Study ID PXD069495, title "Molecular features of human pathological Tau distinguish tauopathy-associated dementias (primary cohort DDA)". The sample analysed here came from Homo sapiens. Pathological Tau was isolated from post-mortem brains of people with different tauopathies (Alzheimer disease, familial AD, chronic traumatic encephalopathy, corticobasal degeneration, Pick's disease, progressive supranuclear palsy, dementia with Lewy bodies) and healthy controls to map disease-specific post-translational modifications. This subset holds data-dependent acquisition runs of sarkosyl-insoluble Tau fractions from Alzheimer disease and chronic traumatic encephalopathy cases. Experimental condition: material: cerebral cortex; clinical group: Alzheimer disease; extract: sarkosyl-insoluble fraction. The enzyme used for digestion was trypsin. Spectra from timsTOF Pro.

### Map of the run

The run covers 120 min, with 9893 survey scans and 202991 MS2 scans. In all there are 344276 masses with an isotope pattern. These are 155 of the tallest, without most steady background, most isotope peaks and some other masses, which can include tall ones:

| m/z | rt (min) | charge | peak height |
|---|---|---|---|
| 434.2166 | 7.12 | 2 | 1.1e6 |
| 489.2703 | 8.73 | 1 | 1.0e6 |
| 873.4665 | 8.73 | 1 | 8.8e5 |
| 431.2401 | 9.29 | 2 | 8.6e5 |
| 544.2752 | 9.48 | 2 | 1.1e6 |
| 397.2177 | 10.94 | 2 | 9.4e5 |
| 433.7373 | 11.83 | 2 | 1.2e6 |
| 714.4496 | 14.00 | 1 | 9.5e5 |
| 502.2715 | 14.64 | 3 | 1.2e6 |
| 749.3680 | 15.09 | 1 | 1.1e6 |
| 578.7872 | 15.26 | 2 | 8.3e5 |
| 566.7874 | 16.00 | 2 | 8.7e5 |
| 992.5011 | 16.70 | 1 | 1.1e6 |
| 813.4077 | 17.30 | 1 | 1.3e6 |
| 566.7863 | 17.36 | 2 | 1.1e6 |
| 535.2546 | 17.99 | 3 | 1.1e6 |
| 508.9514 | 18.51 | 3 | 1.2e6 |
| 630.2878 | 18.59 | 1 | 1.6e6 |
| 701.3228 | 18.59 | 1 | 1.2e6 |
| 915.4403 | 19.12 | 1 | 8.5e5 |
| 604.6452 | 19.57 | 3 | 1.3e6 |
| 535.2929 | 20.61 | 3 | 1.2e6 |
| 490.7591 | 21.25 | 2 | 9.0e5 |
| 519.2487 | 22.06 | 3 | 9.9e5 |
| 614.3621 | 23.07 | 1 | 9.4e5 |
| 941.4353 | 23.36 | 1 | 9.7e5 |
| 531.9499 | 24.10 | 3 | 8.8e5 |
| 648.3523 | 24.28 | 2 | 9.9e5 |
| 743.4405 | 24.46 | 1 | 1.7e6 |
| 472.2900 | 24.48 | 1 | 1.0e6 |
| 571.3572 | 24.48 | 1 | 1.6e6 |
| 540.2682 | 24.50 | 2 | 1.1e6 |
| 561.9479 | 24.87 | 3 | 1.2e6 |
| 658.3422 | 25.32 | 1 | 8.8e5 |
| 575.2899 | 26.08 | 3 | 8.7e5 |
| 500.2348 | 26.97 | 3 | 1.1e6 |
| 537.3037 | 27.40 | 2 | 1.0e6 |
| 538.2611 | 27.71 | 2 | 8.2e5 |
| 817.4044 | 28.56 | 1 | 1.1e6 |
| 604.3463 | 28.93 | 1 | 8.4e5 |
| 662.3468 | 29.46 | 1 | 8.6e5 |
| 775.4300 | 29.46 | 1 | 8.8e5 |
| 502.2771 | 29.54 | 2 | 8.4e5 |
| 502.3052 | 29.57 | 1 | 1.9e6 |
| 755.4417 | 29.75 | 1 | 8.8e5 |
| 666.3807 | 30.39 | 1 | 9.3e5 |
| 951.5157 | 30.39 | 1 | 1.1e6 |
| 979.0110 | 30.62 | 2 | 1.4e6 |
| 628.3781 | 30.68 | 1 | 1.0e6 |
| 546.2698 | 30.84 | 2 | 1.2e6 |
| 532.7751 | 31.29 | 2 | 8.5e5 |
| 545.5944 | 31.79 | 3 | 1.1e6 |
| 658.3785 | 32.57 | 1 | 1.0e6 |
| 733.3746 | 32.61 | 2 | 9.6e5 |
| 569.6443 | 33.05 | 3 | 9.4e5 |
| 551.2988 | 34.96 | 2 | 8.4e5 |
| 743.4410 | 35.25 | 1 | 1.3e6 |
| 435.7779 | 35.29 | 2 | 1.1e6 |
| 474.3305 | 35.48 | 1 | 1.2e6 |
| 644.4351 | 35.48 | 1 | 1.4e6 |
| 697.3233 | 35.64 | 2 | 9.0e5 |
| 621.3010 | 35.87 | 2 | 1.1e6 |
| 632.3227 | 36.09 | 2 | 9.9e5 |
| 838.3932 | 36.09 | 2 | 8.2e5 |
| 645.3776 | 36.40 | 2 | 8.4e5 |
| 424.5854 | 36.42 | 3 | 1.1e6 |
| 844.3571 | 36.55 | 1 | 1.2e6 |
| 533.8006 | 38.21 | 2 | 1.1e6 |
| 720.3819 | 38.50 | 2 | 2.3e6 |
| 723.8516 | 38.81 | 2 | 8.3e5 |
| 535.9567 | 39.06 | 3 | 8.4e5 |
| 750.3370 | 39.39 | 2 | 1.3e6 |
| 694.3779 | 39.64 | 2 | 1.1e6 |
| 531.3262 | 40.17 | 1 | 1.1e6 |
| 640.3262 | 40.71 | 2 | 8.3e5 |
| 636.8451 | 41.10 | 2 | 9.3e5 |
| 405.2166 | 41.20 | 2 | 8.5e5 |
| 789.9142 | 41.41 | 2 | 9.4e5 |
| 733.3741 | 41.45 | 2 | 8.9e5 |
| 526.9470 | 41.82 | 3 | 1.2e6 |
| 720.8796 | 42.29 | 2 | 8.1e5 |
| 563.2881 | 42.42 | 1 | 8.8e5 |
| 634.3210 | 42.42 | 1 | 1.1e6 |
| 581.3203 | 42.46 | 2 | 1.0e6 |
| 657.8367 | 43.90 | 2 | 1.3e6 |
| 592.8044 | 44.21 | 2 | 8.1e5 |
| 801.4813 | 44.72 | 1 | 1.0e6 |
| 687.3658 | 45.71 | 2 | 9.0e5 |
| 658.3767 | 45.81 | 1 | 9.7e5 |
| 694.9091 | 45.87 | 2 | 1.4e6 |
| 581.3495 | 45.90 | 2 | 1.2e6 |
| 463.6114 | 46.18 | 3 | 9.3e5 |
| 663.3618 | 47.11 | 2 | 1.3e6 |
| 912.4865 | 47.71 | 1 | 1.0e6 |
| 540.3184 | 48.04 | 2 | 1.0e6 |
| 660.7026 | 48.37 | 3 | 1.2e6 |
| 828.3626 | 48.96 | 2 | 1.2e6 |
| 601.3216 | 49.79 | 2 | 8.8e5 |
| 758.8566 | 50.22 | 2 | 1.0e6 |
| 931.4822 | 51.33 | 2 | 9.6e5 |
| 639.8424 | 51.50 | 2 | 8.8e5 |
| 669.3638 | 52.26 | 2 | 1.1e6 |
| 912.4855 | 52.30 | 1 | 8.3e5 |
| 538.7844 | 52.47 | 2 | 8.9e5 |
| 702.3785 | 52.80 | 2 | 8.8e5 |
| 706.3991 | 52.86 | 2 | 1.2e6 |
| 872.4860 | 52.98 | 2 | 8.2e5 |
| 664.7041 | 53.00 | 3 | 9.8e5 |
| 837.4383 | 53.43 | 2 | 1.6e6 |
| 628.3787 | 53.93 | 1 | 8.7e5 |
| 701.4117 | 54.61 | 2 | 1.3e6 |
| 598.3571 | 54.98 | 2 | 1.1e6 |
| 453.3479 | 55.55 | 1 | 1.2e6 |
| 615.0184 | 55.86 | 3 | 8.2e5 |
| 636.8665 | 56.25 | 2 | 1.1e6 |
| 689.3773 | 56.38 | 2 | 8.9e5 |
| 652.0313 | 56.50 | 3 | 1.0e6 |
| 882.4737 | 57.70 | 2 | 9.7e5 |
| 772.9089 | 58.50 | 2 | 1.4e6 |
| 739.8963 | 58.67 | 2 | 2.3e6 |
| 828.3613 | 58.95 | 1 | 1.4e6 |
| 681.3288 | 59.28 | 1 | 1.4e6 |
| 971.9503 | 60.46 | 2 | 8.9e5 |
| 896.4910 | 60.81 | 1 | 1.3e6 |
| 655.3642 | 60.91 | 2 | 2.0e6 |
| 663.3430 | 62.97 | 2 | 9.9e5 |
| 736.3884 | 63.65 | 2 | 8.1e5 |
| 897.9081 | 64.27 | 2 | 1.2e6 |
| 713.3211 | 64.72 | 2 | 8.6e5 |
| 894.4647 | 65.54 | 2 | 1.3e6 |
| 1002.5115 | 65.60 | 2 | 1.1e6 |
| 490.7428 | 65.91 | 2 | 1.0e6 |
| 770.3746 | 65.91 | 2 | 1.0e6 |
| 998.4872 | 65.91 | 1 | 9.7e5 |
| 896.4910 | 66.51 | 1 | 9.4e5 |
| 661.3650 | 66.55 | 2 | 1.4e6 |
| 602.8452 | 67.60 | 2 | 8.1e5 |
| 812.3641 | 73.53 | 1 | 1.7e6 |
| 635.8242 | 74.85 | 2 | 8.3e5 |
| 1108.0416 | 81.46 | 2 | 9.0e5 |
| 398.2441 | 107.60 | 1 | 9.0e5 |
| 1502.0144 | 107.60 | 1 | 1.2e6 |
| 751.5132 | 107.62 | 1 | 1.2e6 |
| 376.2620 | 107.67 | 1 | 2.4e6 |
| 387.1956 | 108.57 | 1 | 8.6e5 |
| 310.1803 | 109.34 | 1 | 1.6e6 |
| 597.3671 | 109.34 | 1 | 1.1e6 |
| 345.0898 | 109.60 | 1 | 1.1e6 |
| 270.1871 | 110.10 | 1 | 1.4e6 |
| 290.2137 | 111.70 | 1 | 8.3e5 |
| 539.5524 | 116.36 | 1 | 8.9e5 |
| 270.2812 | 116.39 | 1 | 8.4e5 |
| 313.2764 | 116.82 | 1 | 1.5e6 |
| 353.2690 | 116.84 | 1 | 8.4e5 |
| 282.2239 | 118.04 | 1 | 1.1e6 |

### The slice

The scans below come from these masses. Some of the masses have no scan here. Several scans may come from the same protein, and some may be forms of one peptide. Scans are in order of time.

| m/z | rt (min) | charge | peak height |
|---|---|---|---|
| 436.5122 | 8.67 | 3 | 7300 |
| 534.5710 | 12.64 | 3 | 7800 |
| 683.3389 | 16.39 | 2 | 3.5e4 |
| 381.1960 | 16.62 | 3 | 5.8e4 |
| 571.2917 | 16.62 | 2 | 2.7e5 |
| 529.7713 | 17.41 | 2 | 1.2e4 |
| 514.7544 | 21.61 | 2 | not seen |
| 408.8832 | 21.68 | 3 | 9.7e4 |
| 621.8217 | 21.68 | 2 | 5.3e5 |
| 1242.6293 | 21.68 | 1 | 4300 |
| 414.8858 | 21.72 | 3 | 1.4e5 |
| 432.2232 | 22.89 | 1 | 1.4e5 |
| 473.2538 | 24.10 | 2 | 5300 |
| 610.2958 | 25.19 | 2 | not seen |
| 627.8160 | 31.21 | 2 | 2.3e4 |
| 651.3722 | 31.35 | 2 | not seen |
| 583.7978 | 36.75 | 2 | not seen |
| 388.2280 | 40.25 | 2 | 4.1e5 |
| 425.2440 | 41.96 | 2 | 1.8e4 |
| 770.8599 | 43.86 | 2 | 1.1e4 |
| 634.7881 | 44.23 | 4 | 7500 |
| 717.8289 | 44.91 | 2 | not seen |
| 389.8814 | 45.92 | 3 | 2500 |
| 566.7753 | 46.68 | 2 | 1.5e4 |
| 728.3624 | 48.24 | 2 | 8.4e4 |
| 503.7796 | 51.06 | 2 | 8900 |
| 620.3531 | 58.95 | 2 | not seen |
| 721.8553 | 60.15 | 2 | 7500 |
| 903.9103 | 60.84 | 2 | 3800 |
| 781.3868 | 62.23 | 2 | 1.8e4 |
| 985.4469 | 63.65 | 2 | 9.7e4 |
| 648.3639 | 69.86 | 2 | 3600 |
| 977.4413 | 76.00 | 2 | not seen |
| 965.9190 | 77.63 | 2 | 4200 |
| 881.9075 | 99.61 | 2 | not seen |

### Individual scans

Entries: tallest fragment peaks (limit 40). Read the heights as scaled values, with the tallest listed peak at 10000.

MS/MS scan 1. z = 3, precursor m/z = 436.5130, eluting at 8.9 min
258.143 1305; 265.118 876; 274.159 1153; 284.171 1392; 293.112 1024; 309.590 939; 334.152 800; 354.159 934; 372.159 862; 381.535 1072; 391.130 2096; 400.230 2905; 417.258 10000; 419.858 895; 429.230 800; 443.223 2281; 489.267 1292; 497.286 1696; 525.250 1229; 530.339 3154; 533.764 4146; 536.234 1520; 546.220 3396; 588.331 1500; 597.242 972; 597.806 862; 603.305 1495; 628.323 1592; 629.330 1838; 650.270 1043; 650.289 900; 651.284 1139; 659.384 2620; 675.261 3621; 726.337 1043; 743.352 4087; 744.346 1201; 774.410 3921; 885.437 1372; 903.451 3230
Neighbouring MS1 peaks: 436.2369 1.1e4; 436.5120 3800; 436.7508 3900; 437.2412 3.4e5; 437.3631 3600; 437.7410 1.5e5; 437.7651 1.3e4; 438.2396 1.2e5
Annotation:
- y2, 284.171
- y4, 497.286
- y5, 628.323
- y6, 743.352
- b3, 391.130
- y6-NH3, 726.337
What it could be:
1. C(+71.04)DTC(+71.04)DMNVHK [firm, 99%]
Protein: Protein kinase C alpha type (PRKCA, P17252)
Probably co-isolated: NKYEDEINKR, charge 3, m/z 436.89; its peaks: y3 417.258, y4 530.339, y5 659.384, y6 774.410, y7 903.451

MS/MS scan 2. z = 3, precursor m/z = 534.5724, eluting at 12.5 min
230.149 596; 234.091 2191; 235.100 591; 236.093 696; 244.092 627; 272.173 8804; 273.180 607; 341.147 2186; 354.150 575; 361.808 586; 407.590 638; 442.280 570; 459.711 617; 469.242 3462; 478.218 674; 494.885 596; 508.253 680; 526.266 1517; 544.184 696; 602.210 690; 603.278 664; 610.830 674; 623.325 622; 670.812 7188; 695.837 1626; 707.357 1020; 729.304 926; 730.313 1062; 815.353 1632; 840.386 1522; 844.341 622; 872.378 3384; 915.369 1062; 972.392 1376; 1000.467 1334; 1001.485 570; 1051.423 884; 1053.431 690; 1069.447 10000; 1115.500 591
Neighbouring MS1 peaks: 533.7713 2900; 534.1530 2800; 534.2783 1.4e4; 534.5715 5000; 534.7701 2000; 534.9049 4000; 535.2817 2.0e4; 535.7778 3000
Annotation:
- y2, 272.173
- y5, 603.278
- y7, 815.353
- y8, 872.378
- y9, 1000.467
- y10, 1115.500
- y13++, 670.812
- b7, 730.313
- a2, 234.091
- int(GAD), 244.092
- int(PGAD), 341.147
- int(PGADK), 469.242
- int(PGADKG), 526.266
What it could be:
1. SC(+71.04)PGADKGPDTDDPR [firm, 99%]
Protein: Protein kinase C alpha type (PRKCA, P17252)

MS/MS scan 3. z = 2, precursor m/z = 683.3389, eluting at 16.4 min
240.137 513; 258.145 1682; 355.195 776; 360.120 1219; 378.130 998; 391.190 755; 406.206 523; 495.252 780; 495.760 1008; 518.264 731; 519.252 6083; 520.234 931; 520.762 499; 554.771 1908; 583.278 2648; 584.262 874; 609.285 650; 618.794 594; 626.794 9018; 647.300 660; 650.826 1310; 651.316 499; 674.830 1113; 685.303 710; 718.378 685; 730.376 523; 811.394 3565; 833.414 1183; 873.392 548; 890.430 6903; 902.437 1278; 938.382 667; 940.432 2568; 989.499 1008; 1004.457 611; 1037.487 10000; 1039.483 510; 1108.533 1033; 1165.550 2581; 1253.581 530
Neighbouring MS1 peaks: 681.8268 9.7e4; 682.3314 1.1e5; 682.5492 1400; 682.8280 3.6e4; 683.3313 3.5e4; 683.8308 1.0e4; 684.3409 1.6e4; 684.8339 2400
Annotation:
- y3, 391.190
- y4, 520.234
- y6, 811.394
- y6++, 406.206
- y7, 940.432
- y8, 1037.487
- y8++, 519.252
- y9, 1108.533
- y9++, 554.771
- y10, 1165.550
- y10++, 583.278
- y11++, 626.794
- b3, 258.145
- b3-H2O, 240.137
- parent-NH3++, 674.830
- int(PEK), 355.195
- int(PEKY), 518.264
- int(PEKYE), 647.300
What it could be:
1. ISGAPEKYESER [firm, 99%]
Protein: Myelin-associated glycoprotein (MAG, P20916)

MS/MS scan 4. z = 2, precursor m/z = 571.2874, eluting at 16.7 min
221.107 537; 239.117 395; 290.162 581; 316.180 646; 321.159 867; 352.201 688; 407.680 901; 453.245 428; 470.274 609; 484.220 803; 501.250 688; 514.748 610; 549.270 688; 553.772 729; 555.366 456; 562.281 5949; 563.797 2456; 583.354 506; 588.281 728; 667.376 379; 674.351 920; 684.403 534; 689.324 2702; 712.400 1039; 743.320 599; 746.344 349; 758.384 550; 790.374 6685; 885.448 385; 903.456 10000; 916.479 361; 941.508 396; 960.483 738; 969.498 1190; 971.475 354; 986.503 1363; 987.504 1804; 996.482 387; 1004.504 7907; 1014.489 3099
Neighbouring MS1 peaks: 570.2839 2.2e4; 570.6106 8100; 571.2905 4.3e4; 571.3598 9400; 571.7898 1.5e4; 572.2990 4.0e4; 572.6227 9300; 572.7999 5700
Annotation:
- y3, 501.250
- y4, 588.281
- y5, 689.324
- y6, 790.374
- y7, 903.456
- y8, 1004.504
- b2, 239.117
- b3, 352.201
- b4, 453.245
- b8++, 484.220
- y2-NH3, 321.159
- y7-H2O, 885.448
- y8-H2O, 986.503
- b2-H2O, 221.107
- parent-H2O++, 562.281
What it could be:
1. HTITTSYYR [firm, 99%]
Protein: Ras-related protein Rab-10 (RAB10, P61026)

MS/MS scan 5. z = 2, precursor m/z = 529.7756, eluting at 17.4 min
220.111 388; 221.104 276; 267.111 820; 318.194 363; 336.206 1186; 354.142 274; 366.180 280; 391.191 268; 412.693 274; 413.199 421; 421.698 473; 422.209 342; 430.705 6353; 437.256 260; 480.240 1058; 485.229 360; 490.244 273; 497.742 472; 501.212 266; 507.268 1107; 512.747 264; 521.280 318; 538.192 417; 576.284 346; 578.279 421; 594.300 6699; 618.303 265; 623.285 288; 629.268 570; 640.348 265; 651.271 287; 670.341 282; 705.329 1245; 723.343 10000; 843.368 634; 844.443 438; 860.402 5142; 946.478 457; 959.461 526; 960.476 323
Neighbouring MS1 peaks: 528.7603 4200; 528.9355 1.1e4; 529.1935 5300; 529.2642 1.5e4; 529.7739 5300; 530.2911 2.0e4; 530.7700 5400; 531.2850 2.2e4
Annotation:
- y4, 507.268
- y5, 594.300
- y6, 723.343
- y7, 860.402
- y7++, 430.705
- y8++, 480.240
- b3, 336.206
- y4-NH3, 490.244
- y5-H2O, 576.284
- y6-H2O, 705.329
- y7-NH3, 843.368
- y7-H2O++, 421.698
- b3-H2O, 318.194
- int(HE), 267.111
- int(HES), 354.142
- int(VHE), 366.180
- int(HESF), 501.212
What it could be:
1. VVHESFQGR [firm, 99%]
Protein: Myelin-associated glycoprotein (MAG, P20916)

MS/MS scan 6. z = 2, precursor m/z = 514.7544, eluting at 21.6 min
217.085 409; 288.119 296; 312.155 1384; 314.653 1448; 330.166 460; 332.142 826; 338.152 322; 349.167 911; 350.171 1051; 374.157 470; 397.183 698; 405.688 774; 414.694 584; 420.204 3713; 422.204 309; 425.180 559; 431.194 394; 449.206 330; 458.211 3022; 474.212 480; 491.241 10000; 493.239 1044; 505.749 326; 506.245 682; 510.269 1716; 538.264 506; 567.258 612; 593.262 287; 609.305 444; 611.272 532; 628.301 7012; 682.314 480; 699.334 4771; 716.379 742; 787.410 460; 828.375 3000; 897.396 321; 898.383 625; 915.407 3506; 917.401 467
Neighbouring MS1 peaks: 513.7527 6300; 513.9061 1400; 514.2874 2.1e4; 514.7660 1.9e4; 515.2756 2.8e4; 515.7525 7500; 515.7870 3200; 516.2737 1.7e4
Annotation:
- y2, 349.167
- y3, 420.204
- y4, 491.241
- y5, 628.301
- y5++, 314.653
- y6, 699.334
- y6++, 350.171
- y7, 828.375
- y7++, 414.694
- y8, 915.407
- y8++, 458.211
- b3, 330.166
- b5, 538.264
- b6, 609.305
- y2-NH3, 332.142
- y4-NH3, 474.212
- y5-NH3, 611.272
- y6-NH3, 682.314
- y7-H2O++, 405.688
- y8-H2O, 897.396
- y8-NH3, 898.383
- y8-H2O++, 449.206
- b3-H2O, 312.155
- a5, 510.269
- parent-H2O++, 505.749
- parent-NH3++, 506.245
- int(SE), 217.085
- int(SEA), 288.119
- int(SEAH), 425.180
What it could be:
1. LSEAHAAC(+71.04)R [firm, 99%]
Protein: Hyaluronan and proteoglycan link protein 2 (HAPLN2, Q9GZV7)

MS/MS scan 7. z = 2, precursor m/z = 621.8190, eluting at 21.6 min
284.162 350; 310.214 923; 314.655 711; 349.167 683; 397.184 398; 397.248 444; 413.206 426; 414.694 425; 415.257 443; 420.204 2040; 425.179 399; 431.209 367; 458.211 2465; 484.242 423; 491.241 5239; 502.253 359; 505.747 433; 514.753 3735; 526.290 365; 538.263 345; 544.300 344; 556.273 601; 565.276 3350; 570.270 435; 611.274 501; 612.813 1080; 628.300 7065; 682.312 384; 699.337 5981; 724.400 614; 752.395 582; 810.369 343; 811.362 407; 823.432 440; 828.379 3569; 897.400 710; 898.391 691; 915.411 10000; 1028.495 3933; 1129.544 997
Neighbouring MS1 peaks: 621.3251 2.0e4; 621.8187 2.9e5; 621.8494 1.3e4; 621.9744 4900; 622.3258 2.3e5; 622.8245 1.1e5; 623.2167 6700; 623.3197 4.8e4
Against scan 6, this peptide measures about 214.13 Da heavier. Shared peaks include that scan's y4, y5, y5++, y6, y7, y7++, y8 and y8++. Moved by the same mass: that scan's b3 to 544.300 (b5 here), b5 to 752.395 (b7 here), b6 to 823.432 (b8 here).
Annotation:
- y2, 349.167
- y3, 420.204
- y4, 491.241
- y5, 628.300
- y5++, 314.655
- y6, 699.337
- y7, 828.379
- y7++, 414.694
- y8, 915.411
- y8++, 458.211
- y9, 1028.495
- y9++, 514.753
- y10, 1129.544
- y10++, 565.276
- b4, 415.257
- b5, 544.300
- b7, 752.395
- b8, 823.432
- y5-NH3, 611.274
- y6-NH3, 682.312
- y7-H2O, 810.369
- y7-NH3, 811.362
- y8-H2O, 897.400
- y8-NH3, 898.391
- y9-H2O++, 505.747
- y10-H2O++, 556.273
- b3-H2O, 310.214
- b4-H2O, 397.248
- b5-H2O, 526.290
- a7, 724.400
- parent-H2O++, 612.813
- int(SEAH), 425.179
What it could be:
1. LTLSEAHAAC(+71.04)R [firm, 99%]
Protein: Hyaluronan and proteoglycan link protein 2 (HAPLN2, Q9GZV7)

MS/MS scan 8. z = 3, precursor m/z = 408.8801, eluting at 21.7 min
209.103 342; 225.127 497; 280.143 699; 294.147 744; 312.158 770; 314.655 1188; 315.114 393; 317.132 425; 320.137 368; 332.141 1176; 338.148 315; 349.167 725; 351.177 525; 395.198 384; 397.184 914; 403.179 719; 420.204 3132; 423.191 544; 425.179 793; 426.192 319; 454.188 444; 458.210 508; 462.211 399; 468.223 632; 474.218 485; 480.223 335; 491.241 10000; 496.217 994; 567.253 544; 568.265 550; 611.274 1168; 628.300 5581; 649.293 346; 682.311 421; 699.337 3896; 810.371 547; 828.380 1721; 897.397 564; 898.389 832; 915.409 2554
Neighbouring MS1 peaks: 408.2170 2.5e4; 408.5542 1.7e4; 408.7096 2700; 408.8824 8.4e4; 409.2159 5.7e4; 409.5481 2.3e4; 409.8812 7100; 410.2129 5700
Relative to scan 7, the neutral mass is about 18.00 Da lighter. Shared peaks include scan 7's y3, y4, y5, y5++, y6, y7, y8 and y8++.
Annotation:
- y2, 349.167
- y3, 420.204
- y4, 491.241
- y5, 628.300
- y5++, 314.655
- y6, 699.337
- y7, 828.380
- y8, 915.409
- y8++, 458.210
- y2-NH3, 332.141
- y3-NH3, 403.179
- y4-NH3, 474.218
- y5-NH3, 611.274
- y6-NH3, 682.311
- y7-H2O, 810.371
- y8-H2O, 897.397
- y8-NH3, 898.389
- int(AH), 209.103
- int(AHA), 280.143
- int(EAH-H2O), 320.137
- int(EAH), 338.148
- int(AHAA), 351.177
- int(SEAH), 425.179
- int(HAAC(+71.04)), 454.188
What it could be:
1. LT(-18.01)LSEAHAAC(+71.04)R [good, 85%]
Protein: Hyaluronan and proteoglycan link protein 2 (HAPLN2, Q9GZV7)

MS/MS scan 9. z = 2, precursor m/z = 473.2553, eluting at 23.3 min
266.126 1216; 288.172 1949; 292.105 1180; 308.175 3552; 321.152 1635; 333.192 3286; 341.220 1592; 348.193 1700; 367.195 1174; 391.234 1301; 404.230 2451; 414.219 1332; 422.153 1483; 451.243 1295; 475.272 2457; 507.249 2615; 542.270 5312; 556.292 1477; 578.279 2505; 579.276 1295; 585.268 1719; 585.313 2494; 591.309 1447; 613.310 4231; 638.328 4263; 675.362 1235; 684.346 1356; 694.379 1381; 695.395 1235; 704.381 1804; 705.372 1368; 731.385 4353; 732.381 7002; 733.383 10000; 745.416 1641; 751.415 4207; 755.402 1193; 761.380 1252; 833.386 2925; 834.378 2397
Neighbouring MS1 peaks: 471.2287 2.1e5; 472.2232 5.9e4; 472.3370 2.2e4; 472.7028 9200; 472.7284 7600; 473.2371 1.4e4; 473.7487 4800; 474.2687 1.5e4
Annotation:
- y2, 333.192
- y3, 404.230
- y4, 475.272
- y5, 638.328
- y6, 751.415
- b3, 308.175
- b5, 542.270
- b6, 613.310
- a6, 585.313
- int(LYA), 348.193
What it could be:
1. GHLYAAWK [firm, 99%]
Protein: Hyaluronan and proteoglycan link protein 2 (HAPLN2, Q9GZV7)

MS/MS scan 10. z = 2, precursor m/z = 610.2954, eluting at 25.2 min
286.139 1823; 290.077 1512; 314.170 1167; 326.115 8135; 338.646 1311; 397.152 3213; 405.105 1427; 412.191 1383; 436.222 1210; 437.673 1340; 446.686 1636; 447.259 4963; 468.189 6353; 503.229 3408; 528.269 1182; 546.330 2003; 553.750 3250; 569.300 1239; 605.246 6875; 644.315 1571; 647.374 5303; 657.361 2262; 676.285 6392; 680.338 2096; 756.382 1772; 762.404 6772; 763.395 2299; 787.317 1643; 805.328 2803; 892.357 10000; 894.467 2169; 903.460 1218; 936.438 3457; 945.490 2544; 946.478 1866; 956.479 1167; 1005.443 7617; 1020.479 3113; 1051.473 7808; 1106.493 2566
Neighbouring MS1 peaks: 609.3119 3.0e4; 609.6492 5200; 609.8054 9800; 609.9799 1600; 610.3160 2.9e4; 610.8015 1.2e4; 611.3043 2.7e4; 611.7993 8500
Relative to scan 7, this peptide measures about 23.05 Da lighter. Shifted by that mass: scan 7's y2 to 326.115, y3 to 397.152, y4 to 468.189, y5 to 605.246, y6 to 676.285.
Annotation:
- y2, 326.115
- y3, 397.152
- y4, 468.189
- y5, 605.246
- y6, 676.285
- y6++, 338.646
- y7, 805.328
- y8, 892.357
- y8++, 446.686
- y9, 1005.443
- y9++, 503.229
- y10, 1106.493
- y10++, 553.750
- b9, 894.467
- y7-H2O, 787.317
- y8-H2O++, 437.673
What it could be:
1. LTLSEAHAAC(+47.98)R [good, 90%]
Protein: Hyaluronan and proteoglycan link protein 2 (HAPLN2, Q9GZV7)

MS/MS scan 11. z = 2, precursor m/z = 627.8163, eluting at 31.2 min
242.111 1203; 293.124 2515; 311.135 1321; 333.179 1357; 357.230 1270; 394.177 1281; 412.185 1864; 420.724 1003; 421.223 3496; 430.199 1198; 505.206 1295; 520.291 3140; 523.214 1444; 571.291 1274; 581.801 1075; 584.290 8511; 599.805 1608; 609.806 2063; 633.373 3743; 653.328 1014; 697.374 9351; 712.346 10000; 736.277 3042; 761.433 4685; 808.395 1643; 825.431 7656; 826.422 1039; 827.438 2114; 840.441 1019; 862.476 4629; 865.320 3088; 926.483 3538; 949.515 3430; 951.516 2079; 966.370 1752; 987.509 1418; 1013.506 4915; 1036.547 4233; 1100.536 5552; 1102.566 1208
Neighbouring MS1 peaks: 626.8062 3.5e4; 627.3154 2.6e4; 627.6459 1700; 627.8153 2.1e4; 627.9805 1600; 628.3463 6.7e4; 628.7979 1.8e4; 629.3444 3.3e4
Annotation:
- y3, 421.223
- y4, 584.290
- y5, 697.374
- y6, 825.431
- y7, 926.483
- y8, 1013.506
- y9, 1100.536
- b3, 242.111
- b5, 430.199
- y4-CH4SO, 520.291
- y5-CH4SO, 633.373
- y6-CH4SO, 761.433
- y6-NH3, 808.395
- y7-CH4SO, 862.476
- y8-CH4SO, 949.515
- y9-CH4SO, 1036.547
- b4-H2O, 311.135
- b5-H2O, 412.185
- b7-H2O, 653.328
What it could be:
1. GPSSTQLYM(+15.99)VR [firm, 99%]
Protein: Cytoplasmic FMR1-interacting protein 1 (CYFIP1, Q7L576)

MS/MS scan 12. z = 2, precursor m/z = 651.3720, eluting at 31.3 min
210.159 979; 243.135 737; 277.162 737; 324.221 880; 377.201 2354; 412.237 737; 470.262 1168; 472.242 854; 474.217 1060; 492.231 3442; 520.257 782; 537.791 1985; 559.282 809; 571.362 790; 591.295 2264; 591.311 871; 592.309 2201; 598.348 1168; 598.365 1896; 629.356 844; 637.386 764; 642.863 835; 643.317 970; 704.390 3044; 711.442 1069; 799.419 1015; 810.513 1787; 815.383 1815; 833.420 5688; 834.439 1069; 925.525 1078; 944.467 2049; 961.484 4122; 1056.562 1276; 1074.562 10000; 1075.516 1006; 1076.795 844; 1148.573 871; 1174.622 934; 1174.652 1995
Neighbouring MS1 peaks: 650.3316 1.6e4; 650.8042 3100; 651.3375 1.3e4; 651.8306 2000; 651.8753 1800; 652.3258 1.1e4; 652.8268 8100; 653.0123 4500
Annotation:
- y3, 377.201
- y4, 492.231
- y5, 591.295
- y6, 704.390
- y7, 833.420
- y8, 961.484
- y9, 1074.562
- y9++, 537.791
- b5, 598.348
- b6, 711.442
- b7, 810.513
- b8, 925.525
- y4-H2O, 474.217
- y8-NH3, 944.467
- y8-H2O++, 472.242
- y9-H2O, 1056.562
- b2-H2O, 210.159
- parent-NH3++, 642.863
- int(EL), 243.135
- int(VIQE), 470.262
What it could be:
1. KVIQELVDTEK [firm, 99%]
Protein: Rho guanine nucleotide exchange factor TIAM2 (TIAM2, Q8IVF5)

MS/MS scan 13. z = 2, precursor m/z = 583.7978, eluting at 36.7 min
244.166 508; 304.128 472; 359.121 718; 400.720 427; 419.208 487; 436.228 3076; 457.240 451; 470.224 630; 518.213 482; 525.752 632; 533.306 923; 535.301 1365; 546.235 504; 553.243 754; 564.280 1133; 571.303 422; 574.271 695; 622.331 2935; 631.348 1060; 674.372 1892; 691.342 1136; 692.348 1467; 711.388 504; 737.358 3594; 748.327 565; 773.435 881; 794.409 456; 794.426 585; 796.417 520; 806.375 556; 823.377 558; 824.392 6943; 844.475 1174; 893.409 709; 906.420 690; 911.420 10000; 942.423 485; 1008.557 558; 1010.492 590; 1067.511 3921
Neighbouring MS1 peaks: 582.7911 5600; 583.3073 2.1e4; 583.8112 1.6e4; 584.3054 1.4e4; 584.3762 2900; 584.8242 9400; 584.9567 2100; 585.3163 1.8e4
Annotation:
- y4, 436.228
- y5, 535.301
- y6, 622.331
- y7, 737.358
- y8, 824.392
- y9, 911.420
- y10, 1010.492
- y11, 1067.511
- y4-NH3, 419.208
- y8-H2O, 806.375
- y9-H2O, 893.409
- y11-NH3++, 525.752
What it could be:
1. VGVSSDSVGGFR [firm, 99%]
Protein: Clathrin interactor 1 (CLINT1, Q14677)

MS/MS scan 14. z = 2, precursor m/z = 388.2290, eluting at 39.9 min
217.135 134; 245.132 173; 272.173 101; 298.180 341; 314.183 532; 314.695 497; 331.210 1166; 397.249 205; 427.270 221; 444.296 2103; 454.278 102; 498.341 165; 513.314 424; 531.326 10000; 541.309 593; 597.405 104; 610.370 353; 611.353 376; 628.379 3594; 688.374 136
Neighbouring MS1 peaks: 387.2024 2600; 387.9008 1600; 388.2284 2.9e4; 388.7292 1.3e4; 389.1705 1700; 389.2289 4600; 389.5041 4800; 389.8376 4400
Annotation:
- y3, 331.210
- y5, 531.326
- y6, 628.379
- y6++, 314.695
- b2, 245.132
- y3-NH3, 314.183
- y5-H2O, 513.314
- y6-H2O, 610.370
- y6-NH3, 611.353
- a2, 217.135
- int(PTV), 298.180
- int(PTVR), 454.278
What it could be:
1. FPTVRGV [good, 95%]
Protein: Bifunctional glutamate/proline--tRNA ligase (EPRS1, P07814)

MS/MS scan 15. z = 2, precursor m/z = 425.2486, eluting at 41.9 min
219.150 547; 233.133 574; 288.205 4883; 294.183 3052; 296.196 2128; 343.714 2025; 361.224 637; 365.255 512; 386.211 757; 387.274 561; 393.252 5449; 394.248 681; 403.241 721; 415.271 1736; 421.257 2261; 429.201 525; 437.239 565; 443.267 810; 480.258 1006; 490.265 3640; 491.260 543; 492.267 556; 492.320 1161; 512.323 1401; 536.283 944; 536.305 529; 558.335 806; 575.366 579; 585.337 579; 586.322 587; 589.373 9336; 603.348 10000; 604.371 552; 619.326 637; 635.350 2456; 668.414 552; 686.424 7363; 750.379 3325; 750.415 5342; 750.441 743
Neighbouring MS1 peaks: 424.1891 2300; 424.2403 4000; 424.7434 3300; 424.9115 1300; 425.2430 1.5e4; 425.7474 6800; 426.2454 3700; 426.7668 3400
Annotation:
- y2, 294.183
- y3, 393.252
- y4, 492.320
- y5, 589.373
- y6, 686.424
- y6++, 343.714
- a2, 233.133
- int(PVV), 296.196
- int(PVVF), 443.267
What it could be:
1. YPPVVFK [firm, 99%]
Protein: Myelin-associated glycoprotein (MAG, P20916)

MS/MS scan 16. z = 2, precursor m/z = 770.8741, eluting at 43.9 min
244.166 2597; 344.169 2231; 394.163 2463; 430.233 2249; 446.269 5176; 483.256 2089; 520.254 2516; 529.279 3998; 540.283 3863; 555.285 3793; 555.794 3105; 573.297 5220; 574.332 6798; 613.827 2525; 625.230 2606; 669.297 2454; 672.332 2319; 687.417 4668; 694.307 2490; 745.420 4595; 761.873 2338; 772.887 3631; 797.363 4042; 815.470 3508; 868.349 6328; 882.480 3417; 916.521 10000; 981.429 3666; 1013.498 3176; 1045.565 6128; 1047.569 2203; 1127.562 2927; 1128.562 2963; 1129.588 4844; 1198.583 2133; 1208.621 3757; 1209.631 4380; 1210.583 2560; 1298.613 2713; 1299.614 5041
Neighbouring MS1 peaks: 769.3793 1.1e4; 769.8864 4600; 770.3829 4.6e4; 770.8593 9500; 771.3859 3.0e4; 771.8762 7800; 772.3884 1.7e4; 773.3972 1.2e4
Annotation:
- y4, 446.269
- y5, 574.332
- y6, 687.417
- y7, 815.470
- y8, 916.521
- y9, 1045.565
- y10, 1208.621
- b5, 625.230
- parent-H2O++, 761.873
- int(TYE), 394.163
- y10 isotope, 1209.631
What it could be:
1. GC(+71.04)TYETQLQLSAR [firm, 99%]
Protein: SH2 domain-containing protein 5 (SH2D5, Q6ZV89)

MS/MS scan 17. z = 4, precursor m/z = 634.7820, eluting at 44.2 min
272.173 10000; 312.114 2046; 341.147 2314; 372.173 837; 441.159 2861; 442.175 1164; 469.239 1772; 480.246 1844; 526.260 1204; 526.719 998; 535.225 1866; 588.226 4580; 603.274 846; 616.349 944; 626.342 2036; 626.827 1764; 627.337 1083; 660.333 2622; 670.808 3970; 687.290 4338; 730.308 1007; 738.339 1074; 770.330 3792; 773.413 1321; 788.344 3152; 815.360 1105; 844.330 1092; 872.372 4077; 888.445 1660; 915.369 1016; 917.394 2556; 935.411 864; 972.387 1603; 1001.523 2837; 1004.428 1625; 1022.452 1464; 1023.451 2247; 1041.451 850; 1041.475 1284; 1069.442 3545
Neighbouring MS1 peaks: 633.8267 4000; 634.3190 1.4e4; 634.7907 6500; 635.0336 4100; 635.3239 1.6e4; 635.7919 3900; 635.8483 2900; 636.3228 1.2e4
Compared with scan 2, this peptide measures about 934.40 Da heavier. Recurring here: scan 2's y2, y5, y7, y8 and y13++.
Annotation:
- y2, 272.173
- y5, 603.274
- y7, 815.360
- y8, 872.372
- y13++, 670.808
- b2, 312.114
- b3, 441.159
- b4, 588.226
- b5, 687.290
- b6, 788.344
- b7, 935.411
- b8, 1022.452
- b6-H2O, 770.330
- b7-H2O, 917.394
- b8-H2O, 1004.428
- int(PGAD), 341.147
What it could be:
1. C(+71.04)HEFVTFSC(+71.04)PGADKGPDTDDPR [firm, 99%]
Protein: Protein kinase C alpha type (PRKCA, P17252)

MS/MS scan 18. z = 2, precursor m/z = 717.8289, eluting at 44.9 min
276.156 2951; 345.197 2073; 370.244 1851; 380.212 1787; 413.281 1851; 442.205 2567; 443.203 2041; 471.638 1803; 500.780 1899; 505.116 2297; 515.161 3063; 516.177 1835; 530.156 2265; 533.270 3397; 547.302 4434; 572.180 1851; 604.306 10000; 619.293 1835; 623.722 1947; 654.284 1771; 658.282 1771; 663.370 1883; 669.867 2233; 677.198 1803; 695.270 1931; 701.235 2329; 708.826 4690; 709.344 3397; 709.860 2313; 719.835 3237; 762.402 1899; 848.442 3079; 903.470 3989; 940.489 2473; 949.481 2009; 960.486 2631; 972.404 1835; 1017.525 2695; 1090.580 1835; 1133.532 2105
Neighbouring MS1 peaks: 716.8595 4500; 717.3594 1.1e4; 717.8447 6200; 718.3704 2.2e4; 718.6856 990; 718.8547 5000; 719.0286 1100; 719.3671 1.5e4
Annotation:
- y5, 533.270
- y6, 604.306
- y8, 903.470
- y9, 960.486
- y10, 1017.525
- b5-NH3, 515.161
- b6-NH3, 701.235
- parent-H2O++, 708.826
What it could be:
1. QC(+71.04)DGGWLADGSVR [good, 90%]
Protein: Hyaluronan and proteoglycan link protein 2 (HAPLN2, Q9GZV7)

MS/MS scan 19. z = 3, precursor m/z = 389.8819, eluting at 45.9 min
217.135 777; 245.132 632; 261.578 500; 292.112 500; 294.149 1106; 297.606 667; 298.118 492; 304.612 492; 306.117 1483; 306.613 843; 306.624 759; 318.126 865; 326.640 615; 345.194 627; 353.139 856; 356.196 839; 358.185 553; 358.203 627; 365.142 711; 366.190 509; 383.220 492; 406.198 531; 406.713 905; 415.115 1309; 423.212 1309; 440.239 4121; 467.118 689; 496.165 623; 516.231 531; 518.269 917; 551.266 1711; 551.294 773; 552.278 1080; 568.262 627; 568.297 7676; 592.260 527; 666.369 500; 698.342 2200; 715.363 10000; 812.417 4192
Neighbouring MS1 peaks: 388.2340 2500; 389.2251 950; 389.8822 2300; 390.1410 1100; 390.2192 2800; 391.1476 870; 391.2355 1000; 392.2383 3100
Annotation:
- y3, 383.220
- y4, 440.239
- y5, 568.297
- y6, 715.363
- y6++, 358.185
- y7, 812.417
- y7++, 406.713
- y3-NH3, 366.190
- y4-NH3, 423.212
- y5-NH3, 551.266
- y6-NH3, 698.342
What it could be:
1. LELPFQGAHR [firm, 99%]
Protein: Myelin-associated glycoprotein (MAG, P20916)

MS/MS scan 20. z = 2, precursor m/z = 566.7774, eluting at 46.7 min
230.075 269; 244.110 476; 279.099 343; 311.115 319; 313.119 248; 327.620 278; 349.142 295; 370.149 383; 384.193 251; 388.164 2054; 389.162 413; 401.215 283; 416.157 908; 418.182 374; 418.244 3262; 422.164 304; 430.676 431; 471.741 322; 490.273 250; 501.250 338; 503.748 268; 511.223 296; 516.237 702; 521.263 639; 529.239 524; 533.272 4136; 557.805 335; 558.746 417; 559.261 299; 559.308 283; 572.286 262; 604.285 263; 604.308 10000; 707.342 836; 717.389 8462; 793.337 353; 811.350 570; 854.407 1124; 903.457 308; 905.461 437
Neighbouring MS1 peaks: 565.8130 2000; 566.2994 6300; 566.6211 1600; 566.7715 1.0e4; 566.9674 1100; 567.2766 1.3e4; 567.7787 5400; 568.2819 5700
Compared with scan 18, the neutral mass is about 302.10 Da lighter. The peaks in common include scan 18's y5, y6 and y8.
Annotation:
- y4, 418.244
- y5, 533.272
- y6, 604.308
- y7, 717.389
- y8, 903.457
- b3, 230.075
- b4, 416.157
- b5, 529.239
- y4-NH3, 401.215
- y5-NH3, 516.237
- y9-H2O++, 471.741
- b5-H2O, 511.223
- a4, 388.164
- a5, 501.250
- int(GW), 244.110
What it could be:
1. DGGWLADGSVR [firm, 99%]
Protein: Hyaluronan and proteoglycan link protein 2 (HAPLN2, Q9GZV7)

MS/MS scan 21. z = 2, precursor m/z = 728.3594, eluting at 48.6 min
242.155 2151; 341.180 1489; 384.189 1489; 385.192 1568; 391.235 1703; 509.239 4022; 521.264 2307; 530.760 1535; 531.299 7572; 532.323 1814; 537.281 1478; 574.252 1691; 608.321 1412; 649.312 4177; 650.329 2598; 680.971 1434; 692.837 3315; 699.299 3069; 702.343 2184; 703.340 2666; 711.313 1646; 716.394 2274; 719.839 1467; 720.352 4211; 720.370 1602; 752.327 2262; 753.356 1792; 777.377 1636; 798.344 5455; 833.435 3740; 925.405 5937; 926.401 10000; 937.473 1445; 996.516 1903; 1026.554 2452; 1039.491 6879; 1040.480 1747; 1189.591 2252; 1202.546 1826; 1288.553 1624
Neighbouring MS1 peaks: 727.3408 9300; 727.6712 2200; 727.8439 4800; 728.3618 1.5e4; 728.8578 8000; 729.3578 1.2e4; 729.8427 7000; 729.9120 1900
Annotation:
- y4, 531.299
- y6, 703.340
- y10, 1189.591
- b4, 509.239
- b6, 753.356
- b8, 925.405
- parent-NH3++, 719.839
- int(PC(+71.04)L), 385.192
What it could be:
1. HEELMLGDPC(+71.04)LK [good, 90%]
Protein: Bifunctional glutamate/proline--tRNA ligase (EPRS1, P07814)

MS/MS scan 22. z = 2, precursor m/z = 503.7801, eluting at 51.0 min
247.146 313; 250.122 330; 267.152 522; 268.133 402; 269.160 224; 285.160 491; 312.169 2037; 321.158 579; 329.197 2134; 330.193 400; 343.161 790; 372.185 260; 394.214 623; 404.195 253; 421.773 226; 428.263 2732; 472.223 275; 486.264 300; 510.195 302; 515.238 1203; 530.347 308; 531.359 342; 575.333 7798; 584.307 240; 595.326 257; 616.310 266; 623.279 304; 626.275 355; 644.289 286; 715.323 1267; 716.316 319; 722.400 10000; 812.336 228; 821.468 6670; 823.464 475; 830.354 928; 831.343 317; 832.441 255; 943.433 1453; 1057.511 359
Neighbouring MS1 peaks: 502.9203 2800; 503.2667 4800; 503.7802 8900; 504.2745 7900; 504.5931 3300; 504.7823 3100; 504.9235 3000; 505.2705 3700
Annotation:
- y3, 329.197
- y4, 428.263
- y5, 575.333
- y6, 722.400
- y7, 821.468
- b3, 285.160
- b8, 832.441
- y3-NH3, 312.169
- b3-NH3, 268.133
- int(VF), 247.146
- int(VFF), 394.214
What it could be:
1. GQVFFVPGR [firm, 99%]
Protein: Hyaluronan and proteoglycan link protein 2 (HAPLN2, Q9GZV7)

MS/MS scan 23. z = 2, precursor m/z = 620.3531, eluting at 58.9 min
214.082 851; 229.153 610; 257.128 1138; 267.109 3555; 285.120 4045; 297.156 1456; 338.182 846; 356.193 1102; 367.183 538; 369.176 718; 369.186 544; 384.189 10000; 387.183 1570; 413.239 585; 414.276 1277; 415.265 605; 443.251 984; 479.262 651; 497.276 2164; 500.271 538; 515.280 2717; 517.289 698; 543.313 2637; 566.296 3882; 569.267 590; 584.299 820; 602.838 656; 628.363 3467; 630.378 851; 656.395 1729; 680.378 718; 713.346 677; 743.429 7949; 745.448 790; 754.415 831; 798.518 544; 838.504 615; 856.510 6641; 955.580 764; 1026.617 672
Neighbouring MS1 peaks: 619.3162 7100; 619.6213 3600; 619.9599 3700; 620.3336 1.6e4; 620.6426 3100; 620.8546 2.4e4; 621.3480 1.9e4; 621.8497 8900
Annotation:
- y5, 656.395
- y6, 743.429
- y7, 856.510
- b4, 384.189
- b5, 497.276
- b6, 584.299
- y7-H2O, 838.504
- b5-H2O, 479.262
- b6-H2O, 566.296
- a4, 356.193
What it could be:
1. PTGQLSVVPWR [tentative, 50%]
Protein: AP-3 complex subunit mu-2 (AP3M2, P53677), if the peptide is right

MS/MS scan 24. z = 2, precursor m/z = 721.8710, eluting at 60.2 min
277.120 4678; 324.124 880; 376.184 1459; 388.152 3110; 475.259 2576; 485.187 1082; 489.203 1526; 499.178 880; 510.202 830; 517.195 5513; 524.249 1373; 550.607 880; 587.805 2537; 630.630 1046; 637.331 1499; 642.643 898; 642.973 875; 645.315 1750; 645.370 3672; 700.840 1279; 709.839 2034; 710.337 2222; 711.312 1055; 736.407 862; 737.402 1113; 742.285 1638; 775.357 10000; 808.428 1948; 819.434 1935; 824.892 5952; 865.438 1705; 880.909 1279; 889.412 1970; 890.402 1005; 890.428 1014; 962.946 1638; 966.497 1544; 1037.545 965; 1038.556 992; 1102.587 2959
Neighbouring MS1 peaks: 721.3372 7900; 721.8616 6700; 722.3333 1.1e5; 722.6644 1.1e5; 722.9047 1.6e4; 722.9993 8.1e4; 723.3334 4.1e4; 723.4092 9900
Annotation:
- y7, 819.434
- y10, 1102.587
- b3-NH3, 324.124
What it could be:
1. NPEPSVAFELPSR [tentative, 55%]
Protein: Myelin-associated glycoprotein (MAG, P20916), if the peptide is right

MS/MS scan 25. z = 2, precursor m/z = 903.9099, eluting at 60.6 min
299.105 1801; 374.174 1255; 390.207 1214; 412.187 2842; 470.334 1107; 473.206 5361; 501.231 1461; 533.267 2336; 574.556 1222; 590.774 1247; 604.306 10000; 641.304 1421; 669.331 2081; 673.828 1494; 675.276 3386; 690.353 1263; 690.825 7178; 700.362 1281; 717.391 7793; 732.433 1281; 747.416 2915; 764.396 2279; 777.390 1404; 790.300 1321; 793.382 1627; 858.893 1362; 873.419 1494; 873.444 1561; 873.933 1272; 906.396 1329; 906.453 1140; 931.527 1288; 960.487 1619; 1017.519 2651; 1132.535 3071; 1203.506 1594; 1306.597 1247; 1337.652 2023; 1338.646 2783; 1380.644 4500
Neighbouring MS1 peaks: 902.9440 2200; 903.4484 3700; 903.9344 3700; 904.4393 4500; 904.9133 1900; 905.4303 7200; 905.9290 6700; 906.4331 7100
Relative to scan 18, this peptide measures about 372.16 Da heavier. Shared peaks include that scan's y5, y6, y9 and y10.
Annotation:
- y5, 533.267
- y6, 604.306
- y7, 717.391
- y9, 960.487
- y10, 1017.519
- y11, 1132.535
- y12, 1306.597
- b5, 501.231
- b6, 675.276
- b7, 790.300
- b11, 1203.506
- y7-NH3, 700.362
What it could be:
1. SGLDQC(+71.04)DGGWLADGSVR [good, 90%]
Protein: Hyaluronan and proteoglycan link protein 2 (HAPLN2, Q9GZV7)

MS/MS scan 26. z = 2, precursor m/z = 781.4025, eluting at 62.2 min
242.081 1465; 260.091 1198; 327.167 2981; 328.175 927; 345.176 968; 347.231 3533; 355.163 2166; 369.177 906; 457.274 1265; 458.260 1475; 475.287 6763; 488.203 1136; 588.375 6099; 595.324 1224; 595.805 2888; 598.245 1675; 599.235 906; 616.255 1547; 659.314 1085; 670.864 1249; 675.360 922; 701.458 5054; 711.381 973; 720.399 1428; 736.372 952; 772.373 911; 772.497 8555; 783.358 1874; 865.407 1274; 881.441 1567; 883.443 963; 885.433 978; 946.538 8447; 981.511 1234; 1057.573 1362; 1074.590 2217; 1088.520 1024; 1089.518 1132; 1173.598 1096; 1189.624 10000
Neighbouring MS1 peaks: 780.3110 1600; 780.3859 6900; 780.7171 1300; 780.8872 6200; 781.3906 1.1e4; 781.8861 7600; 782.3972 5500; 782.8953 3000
Annotation:
- y3, 347.231
- y4, 475.287
- y5, 588.375
- y6, 701.458
- y7, 772.497
- y8, 946.538
- y9, 1074.590
- y10, 1189.624
- y10++, 595.324
- b3, 260.091
- b5, 488.203
- b6, 616.255
- y4-H2O, 457.274
- y4-NH3, 458.260
- y9-NH3, 1057.573
- b3-H2O, 242.081
- b4-H2O, 355.163
- b6-H2O, 598.245
- b6-NH3, 599.235
What it could be:
1. GDSIDQC(+71.04)ALIQSIK [firm, 99%]
Protein: Collagen alpha-3(VI) chain (COL6A3, P12111)

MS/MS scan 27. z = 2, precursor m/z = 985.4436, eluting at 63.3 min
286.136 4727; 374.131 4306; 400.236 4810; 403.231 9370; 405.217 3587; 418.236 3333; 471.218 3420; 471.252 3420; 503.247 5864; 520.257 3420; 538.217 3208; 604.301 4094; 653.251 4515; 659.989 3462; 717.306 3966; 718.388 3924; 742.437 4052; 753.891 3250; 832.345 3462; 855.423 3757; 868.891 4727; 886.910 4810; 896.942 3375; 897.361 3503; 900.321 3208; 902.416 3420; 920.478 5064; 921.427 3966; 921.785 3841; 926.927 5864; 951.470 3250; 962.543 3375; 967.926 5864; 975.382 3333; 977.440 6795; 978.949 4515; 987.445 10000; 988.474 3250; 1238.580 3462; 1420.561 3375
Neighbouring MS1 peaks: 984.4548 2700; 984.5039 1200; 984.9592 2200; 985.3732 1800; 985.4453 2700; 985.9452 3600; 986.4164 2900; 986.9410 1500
Annotation:
- y4, 418.236
- y6, 604.301
- b4, 405.217
- y4-H2O, 400.236
- y13-NH3++, 717.306
- b13-NH3, 1420.561
What it could be:
1. FSGLDQC(+71.04)DGGW(+15.99)LADGSVR [speculative, 35%]
Protein: Hyaluronan and proteoglycan link protein 2 (HAPLN2, Q9GZV7), if the peptide is right

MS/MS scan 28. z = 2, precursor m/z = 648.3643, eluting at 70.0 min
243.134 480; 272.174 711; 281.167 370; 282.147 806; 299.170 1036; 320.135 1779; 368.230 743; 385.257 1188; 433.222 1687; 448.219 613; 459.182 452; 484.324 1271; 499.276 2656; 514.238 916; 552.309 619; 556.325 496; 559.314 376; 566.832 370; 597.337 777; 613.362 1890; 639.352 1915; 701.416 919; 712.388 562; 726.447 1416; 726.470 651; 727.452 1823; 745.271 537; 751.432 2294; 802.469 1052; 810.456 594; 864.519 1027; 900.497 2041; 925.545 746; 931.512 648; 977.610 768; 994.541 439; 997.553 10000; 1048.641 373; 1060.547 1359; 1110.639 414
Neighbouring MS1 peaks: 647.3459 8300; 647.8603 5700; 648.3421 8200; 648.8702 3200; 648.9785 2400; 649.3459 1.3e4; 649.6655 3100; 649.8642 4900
Annotation:
- y3, 385.257
- y4, 484.324
- y5, 613.362
- y6, 726.447
- y7, 900.497
- y8, 997.553
- y8++, 499.276
- y9, 1110.639
- b3, 299.170
- y3-NH3, 368.230
- b3-NH3, 282.147
- parent-H2O++, 639.352
- int(LE), 243.134
What it could be:
1. QGLPC(+71.04)LEVPLR [firm, 99%]
Protein: BAI1-associated protein 3 (BAIAP3, O94812)

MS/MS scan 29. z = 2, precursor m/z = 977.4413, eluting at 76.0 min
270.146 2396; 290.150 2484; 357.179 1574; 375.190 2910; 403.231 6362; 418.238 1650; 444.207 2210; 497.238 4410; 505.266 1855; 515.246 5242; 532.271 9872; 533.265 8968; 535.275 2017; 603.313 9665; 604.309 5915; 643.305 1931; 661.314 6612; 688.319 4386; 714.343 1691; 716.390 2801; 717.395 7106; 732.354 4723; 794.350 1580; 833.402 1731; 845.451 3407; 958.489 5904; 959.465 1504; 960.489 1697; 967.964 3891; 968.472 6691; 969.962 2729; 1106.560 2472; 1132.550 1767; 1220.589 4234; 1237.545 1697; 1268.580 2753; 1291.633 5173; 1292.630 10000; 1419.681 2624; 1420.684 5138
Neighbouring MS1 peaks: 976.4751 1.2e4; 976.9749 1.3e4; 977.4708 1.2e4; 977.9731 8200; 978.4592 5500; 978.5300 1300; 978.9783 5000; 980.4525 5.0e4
Against scan 25, the neutral mass is about 147.06 Da heavier. Shared peaks include scan 25's y5, y6, y7, y9 and y11.
Annotation:
- y4, 418.238
- y5, 533.265
- y6, 604.309
- y7, 717.395
- y9, 960.489
- y11, 1132.550
What it could be:
1. FSGLDQC(+71.04)DGGWLADGSVR [good, 90%]
Protein: Hyaluronan and proteoglycan link protein 2 (HAPLN2, Q9GZV7)
Probably co-isolated: SSLSSAQADFNQLAELDR, charge 2, m/z 976.47; its peaks: b4 375.190, y3 403.231, y4 532.271, y5 603.313, b7 661.314, b8 732.354, y10 1220.589, y11 1291.633

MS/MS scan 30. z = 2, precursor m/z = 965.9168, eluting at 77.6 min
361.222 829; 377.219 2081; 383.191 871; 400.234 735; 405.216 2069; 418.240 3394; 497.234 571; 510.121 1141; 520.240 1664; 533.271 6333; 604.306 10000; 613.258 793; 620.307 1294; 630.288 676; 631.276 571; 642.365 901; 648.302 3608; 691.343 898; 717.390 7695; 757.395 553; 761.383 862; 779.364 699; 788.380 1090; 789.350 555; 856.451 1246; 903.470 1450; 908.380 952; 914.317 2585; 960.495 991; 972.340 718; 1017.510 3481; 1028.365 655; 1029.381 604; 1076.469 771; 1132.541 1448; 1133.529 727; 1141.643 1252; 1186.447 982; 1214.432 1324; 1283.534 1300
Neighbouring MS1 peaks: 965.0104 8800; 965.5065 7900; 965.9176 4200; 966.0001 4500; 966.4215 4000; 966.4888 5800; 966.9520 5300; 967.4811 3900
Against scan 29, the neutral mass is about 23.05 Da lighter. The peaks in common include scan 29's y4, y5, y6, y7, y9 and y11.
Annotation:
- y3, 361.222
- y4, 418.240
- y5, 533.271
- y6, 604.306
- y7, 717.390
- y8, 903.470
- y9, 960.495
- y10, 1017.510
- y11, 1132.541
- y12, 1283.534
- b4, 405.216
- b5, 520.240
- b6, 648.302
- b8, 914.317
- b10, 1028.365
- b11, 1214.432
- y4-H2O, 400.234
- b6-H2O, 630.288
- b6-NH3, 631.276
- a4, 377.219
- a6, 620.307
- a11, 1186.447
What it could be:
1. FSGLDQC(+47.98)DGGWLADGSVR [good, 90%]
Protein: Hyaluronan and proteoglycan link protein 2 (HAPLN2, Q9GZV7)

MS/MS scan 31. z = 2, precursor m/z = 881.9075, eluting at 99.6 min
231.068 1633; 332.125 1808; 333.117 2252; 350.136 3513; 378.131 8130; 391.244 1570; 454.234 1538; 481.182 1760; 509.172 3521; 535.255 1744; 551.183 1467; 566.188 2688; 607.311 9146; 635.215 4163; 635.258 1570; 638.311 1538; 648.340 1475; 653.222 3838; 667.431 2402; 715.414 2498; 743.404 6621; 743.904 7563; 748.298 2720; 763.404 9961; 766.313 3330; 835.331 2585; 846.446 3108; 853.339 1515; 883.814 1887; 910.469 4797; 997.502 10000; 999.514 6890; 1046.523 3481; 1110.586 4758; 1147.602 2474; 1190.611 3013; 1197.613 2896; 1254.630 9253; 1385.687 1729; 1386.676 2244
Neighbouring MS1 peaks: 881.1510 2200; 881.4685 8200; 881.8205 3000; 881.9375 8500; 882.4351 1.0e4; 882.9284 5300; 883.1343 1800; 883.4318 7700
Annotation:
- y3, 391.244
- y5, 607.311
- y7, 763.404
- y8, 910.469
- y9, 997.502
- y10, 1110.586
- y11, 1197.613
- y12, 1254.630
- y13, 1385.687
- b3, 378.131
- b4, 509.172
- b5, 566.188
- b6, 653.222
- b7, 766.313
- b8, 853.339
- b6-H2O, 635.215
- b7-H2O, 748.298
- b8-H2O, 835.331
- a3, 350.136
What it could be:
1. N(+0.98)DFMGSLSFGVSELMK [firm, 99%]
Protein: Protein kinase C alpha type (PRKCA, P17252)

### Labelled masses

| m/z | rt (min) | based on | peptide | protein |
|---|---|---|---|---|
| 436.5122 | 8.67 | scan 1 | C(+71.04)DTC(+71.04)DMNVHK | PRKCA |
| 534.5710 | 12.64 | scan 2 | SC(+71.04)PGADKGPDTDDPR | PRKCA |
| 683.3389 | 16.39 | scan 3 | ISGAPEKYESER | MAG |
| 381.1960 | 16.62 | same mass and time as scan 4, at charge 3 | HTITTSYYR | RAB10 |
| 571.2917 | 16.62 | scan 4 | HTITTSYYR | RAB10 |
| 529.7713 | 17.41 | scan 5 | VVHESFQGR | MAG |
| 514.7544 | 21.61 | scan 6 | LSEAHAAC(+71.04)R | HAPLN2 |
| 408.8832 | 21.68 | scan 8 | LT(-18.01)LSEAHAAC(+71.04)R | HAPLN2 |
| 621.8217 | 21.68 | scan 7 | LTLSEAHAAC(+71.04)R | HAPLN2 |
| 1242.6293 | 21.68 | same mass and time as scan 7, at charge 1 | LTLSEAHAAC(+71.04)R | HAPLN2 |
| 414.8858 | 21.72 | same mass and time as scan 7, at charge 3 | LTLSEAHAAC(+71.04)R | HAPLN2 |
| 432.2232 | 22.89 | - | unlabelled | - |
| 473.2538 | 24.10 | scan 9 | GHLYAAWK | HAPLN2 |
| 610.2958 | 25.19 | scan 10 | LTLSEAHAAC(+47.98)R | HAPLN2 |
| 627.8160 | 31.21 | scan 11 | GPSSTQLYM(+15.99)VR | CYFIP1 |
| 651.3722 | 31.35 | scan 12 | KVIQELVDTEK | TIAM2 |
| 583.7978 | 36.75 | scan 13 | VGVSSDSVGGFR | CLINT1 |
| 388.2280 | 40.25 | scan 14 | FPTVRGV | EPRS1 |
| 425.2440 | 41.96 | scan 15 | YPPVVFK | MAG |
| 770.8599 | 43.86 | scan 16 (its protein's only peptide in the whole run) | GC(+71.04)TYETQLQLSAR | SH2D5 (rests on one peptide) |
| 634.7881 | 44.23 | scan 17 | C(+71.04)HEFVTFSC(+71.04)PGADKGPDTDDPR | PRKCA |
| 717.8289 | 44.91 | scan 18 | QC(+71.04)DGGWLADGSVR | HAPLN2 |
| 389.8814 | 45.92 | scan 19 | LELPFQGAHR | MAG |
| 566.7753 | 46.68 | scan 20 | DGGWLADGSVR | HAPLN2 |
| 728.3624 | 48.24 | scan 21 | HEELMLGDPC(+71.04)LK | EPRS1 |
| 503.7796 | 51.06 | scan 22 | GQVFFVPGR | HAPLN2 |
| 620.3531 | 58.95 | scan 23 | PTGQLSVVPWR (only a guess) | AP3M2, if the peptide is right |
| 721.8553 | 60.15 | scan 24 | NPEPSVAFELPSR (uncertain) | MAG, if the peptide is right |
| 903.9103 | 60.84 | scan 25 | SGLDQC(+71.04)DGGWLADGSVR | HAPLN2 |
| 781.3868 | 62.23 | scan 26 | GDSIDQC(+71.04)ALIQSIK | COL6A3 |
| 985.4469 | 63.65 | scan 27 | FSGLDQC(+71.04)DGGW(+15.99)LADGSVR (only a guess) | HAPLN2, if the peptide is right |
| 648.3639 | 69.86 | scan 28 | QGLPC(+71.04)LEVPLR | BAIAP3 |
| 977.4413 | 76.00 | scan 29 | FSGLDQC(+71.04)DGGWLADGSVR | HAPLN2 |
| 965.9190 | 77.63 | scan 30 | FSGLDQC(+47.98)DGGWLADGSVR | HAPLN2 |
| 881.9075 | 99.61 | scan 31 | N(+0.98)DFMGSLSFGVSELMK | PRKCA |

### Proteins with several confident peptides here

- Scans 1, 2, 17 and 31: 4 peptides of Protein kinase C alpha type (PRKCA, P17252). These scans cover residues 78-99, 132-141 and 253-268 of its 672 residues.
- Scans 3, 5, 15 and 19: 4 peptides of Myelin-associated glycoprotein (MAG, P20916). These scans cover residues 69-75, 80-88, 499-508 and 564-575 of its 626 residues. Scan 24 may belong here too.
- Scans 6, 7, 8, 9, 10, 18, 20, 22, 25, 29 and 30: 8 peptides of Hyaluronan and proteoglycan link protein 2 (HAPLN2, Q9GZV7). These scans cover residues 247-266 and 276-301 of its 340 residues. Scan 27 may belong here too.
- Scans 14 and 21: 2 peptides of Bifunctional glutamate/proline--tRNA ligase (EPRS1, P07814). These scans cover residues 455-461 and 651-662 of its 1512 residues.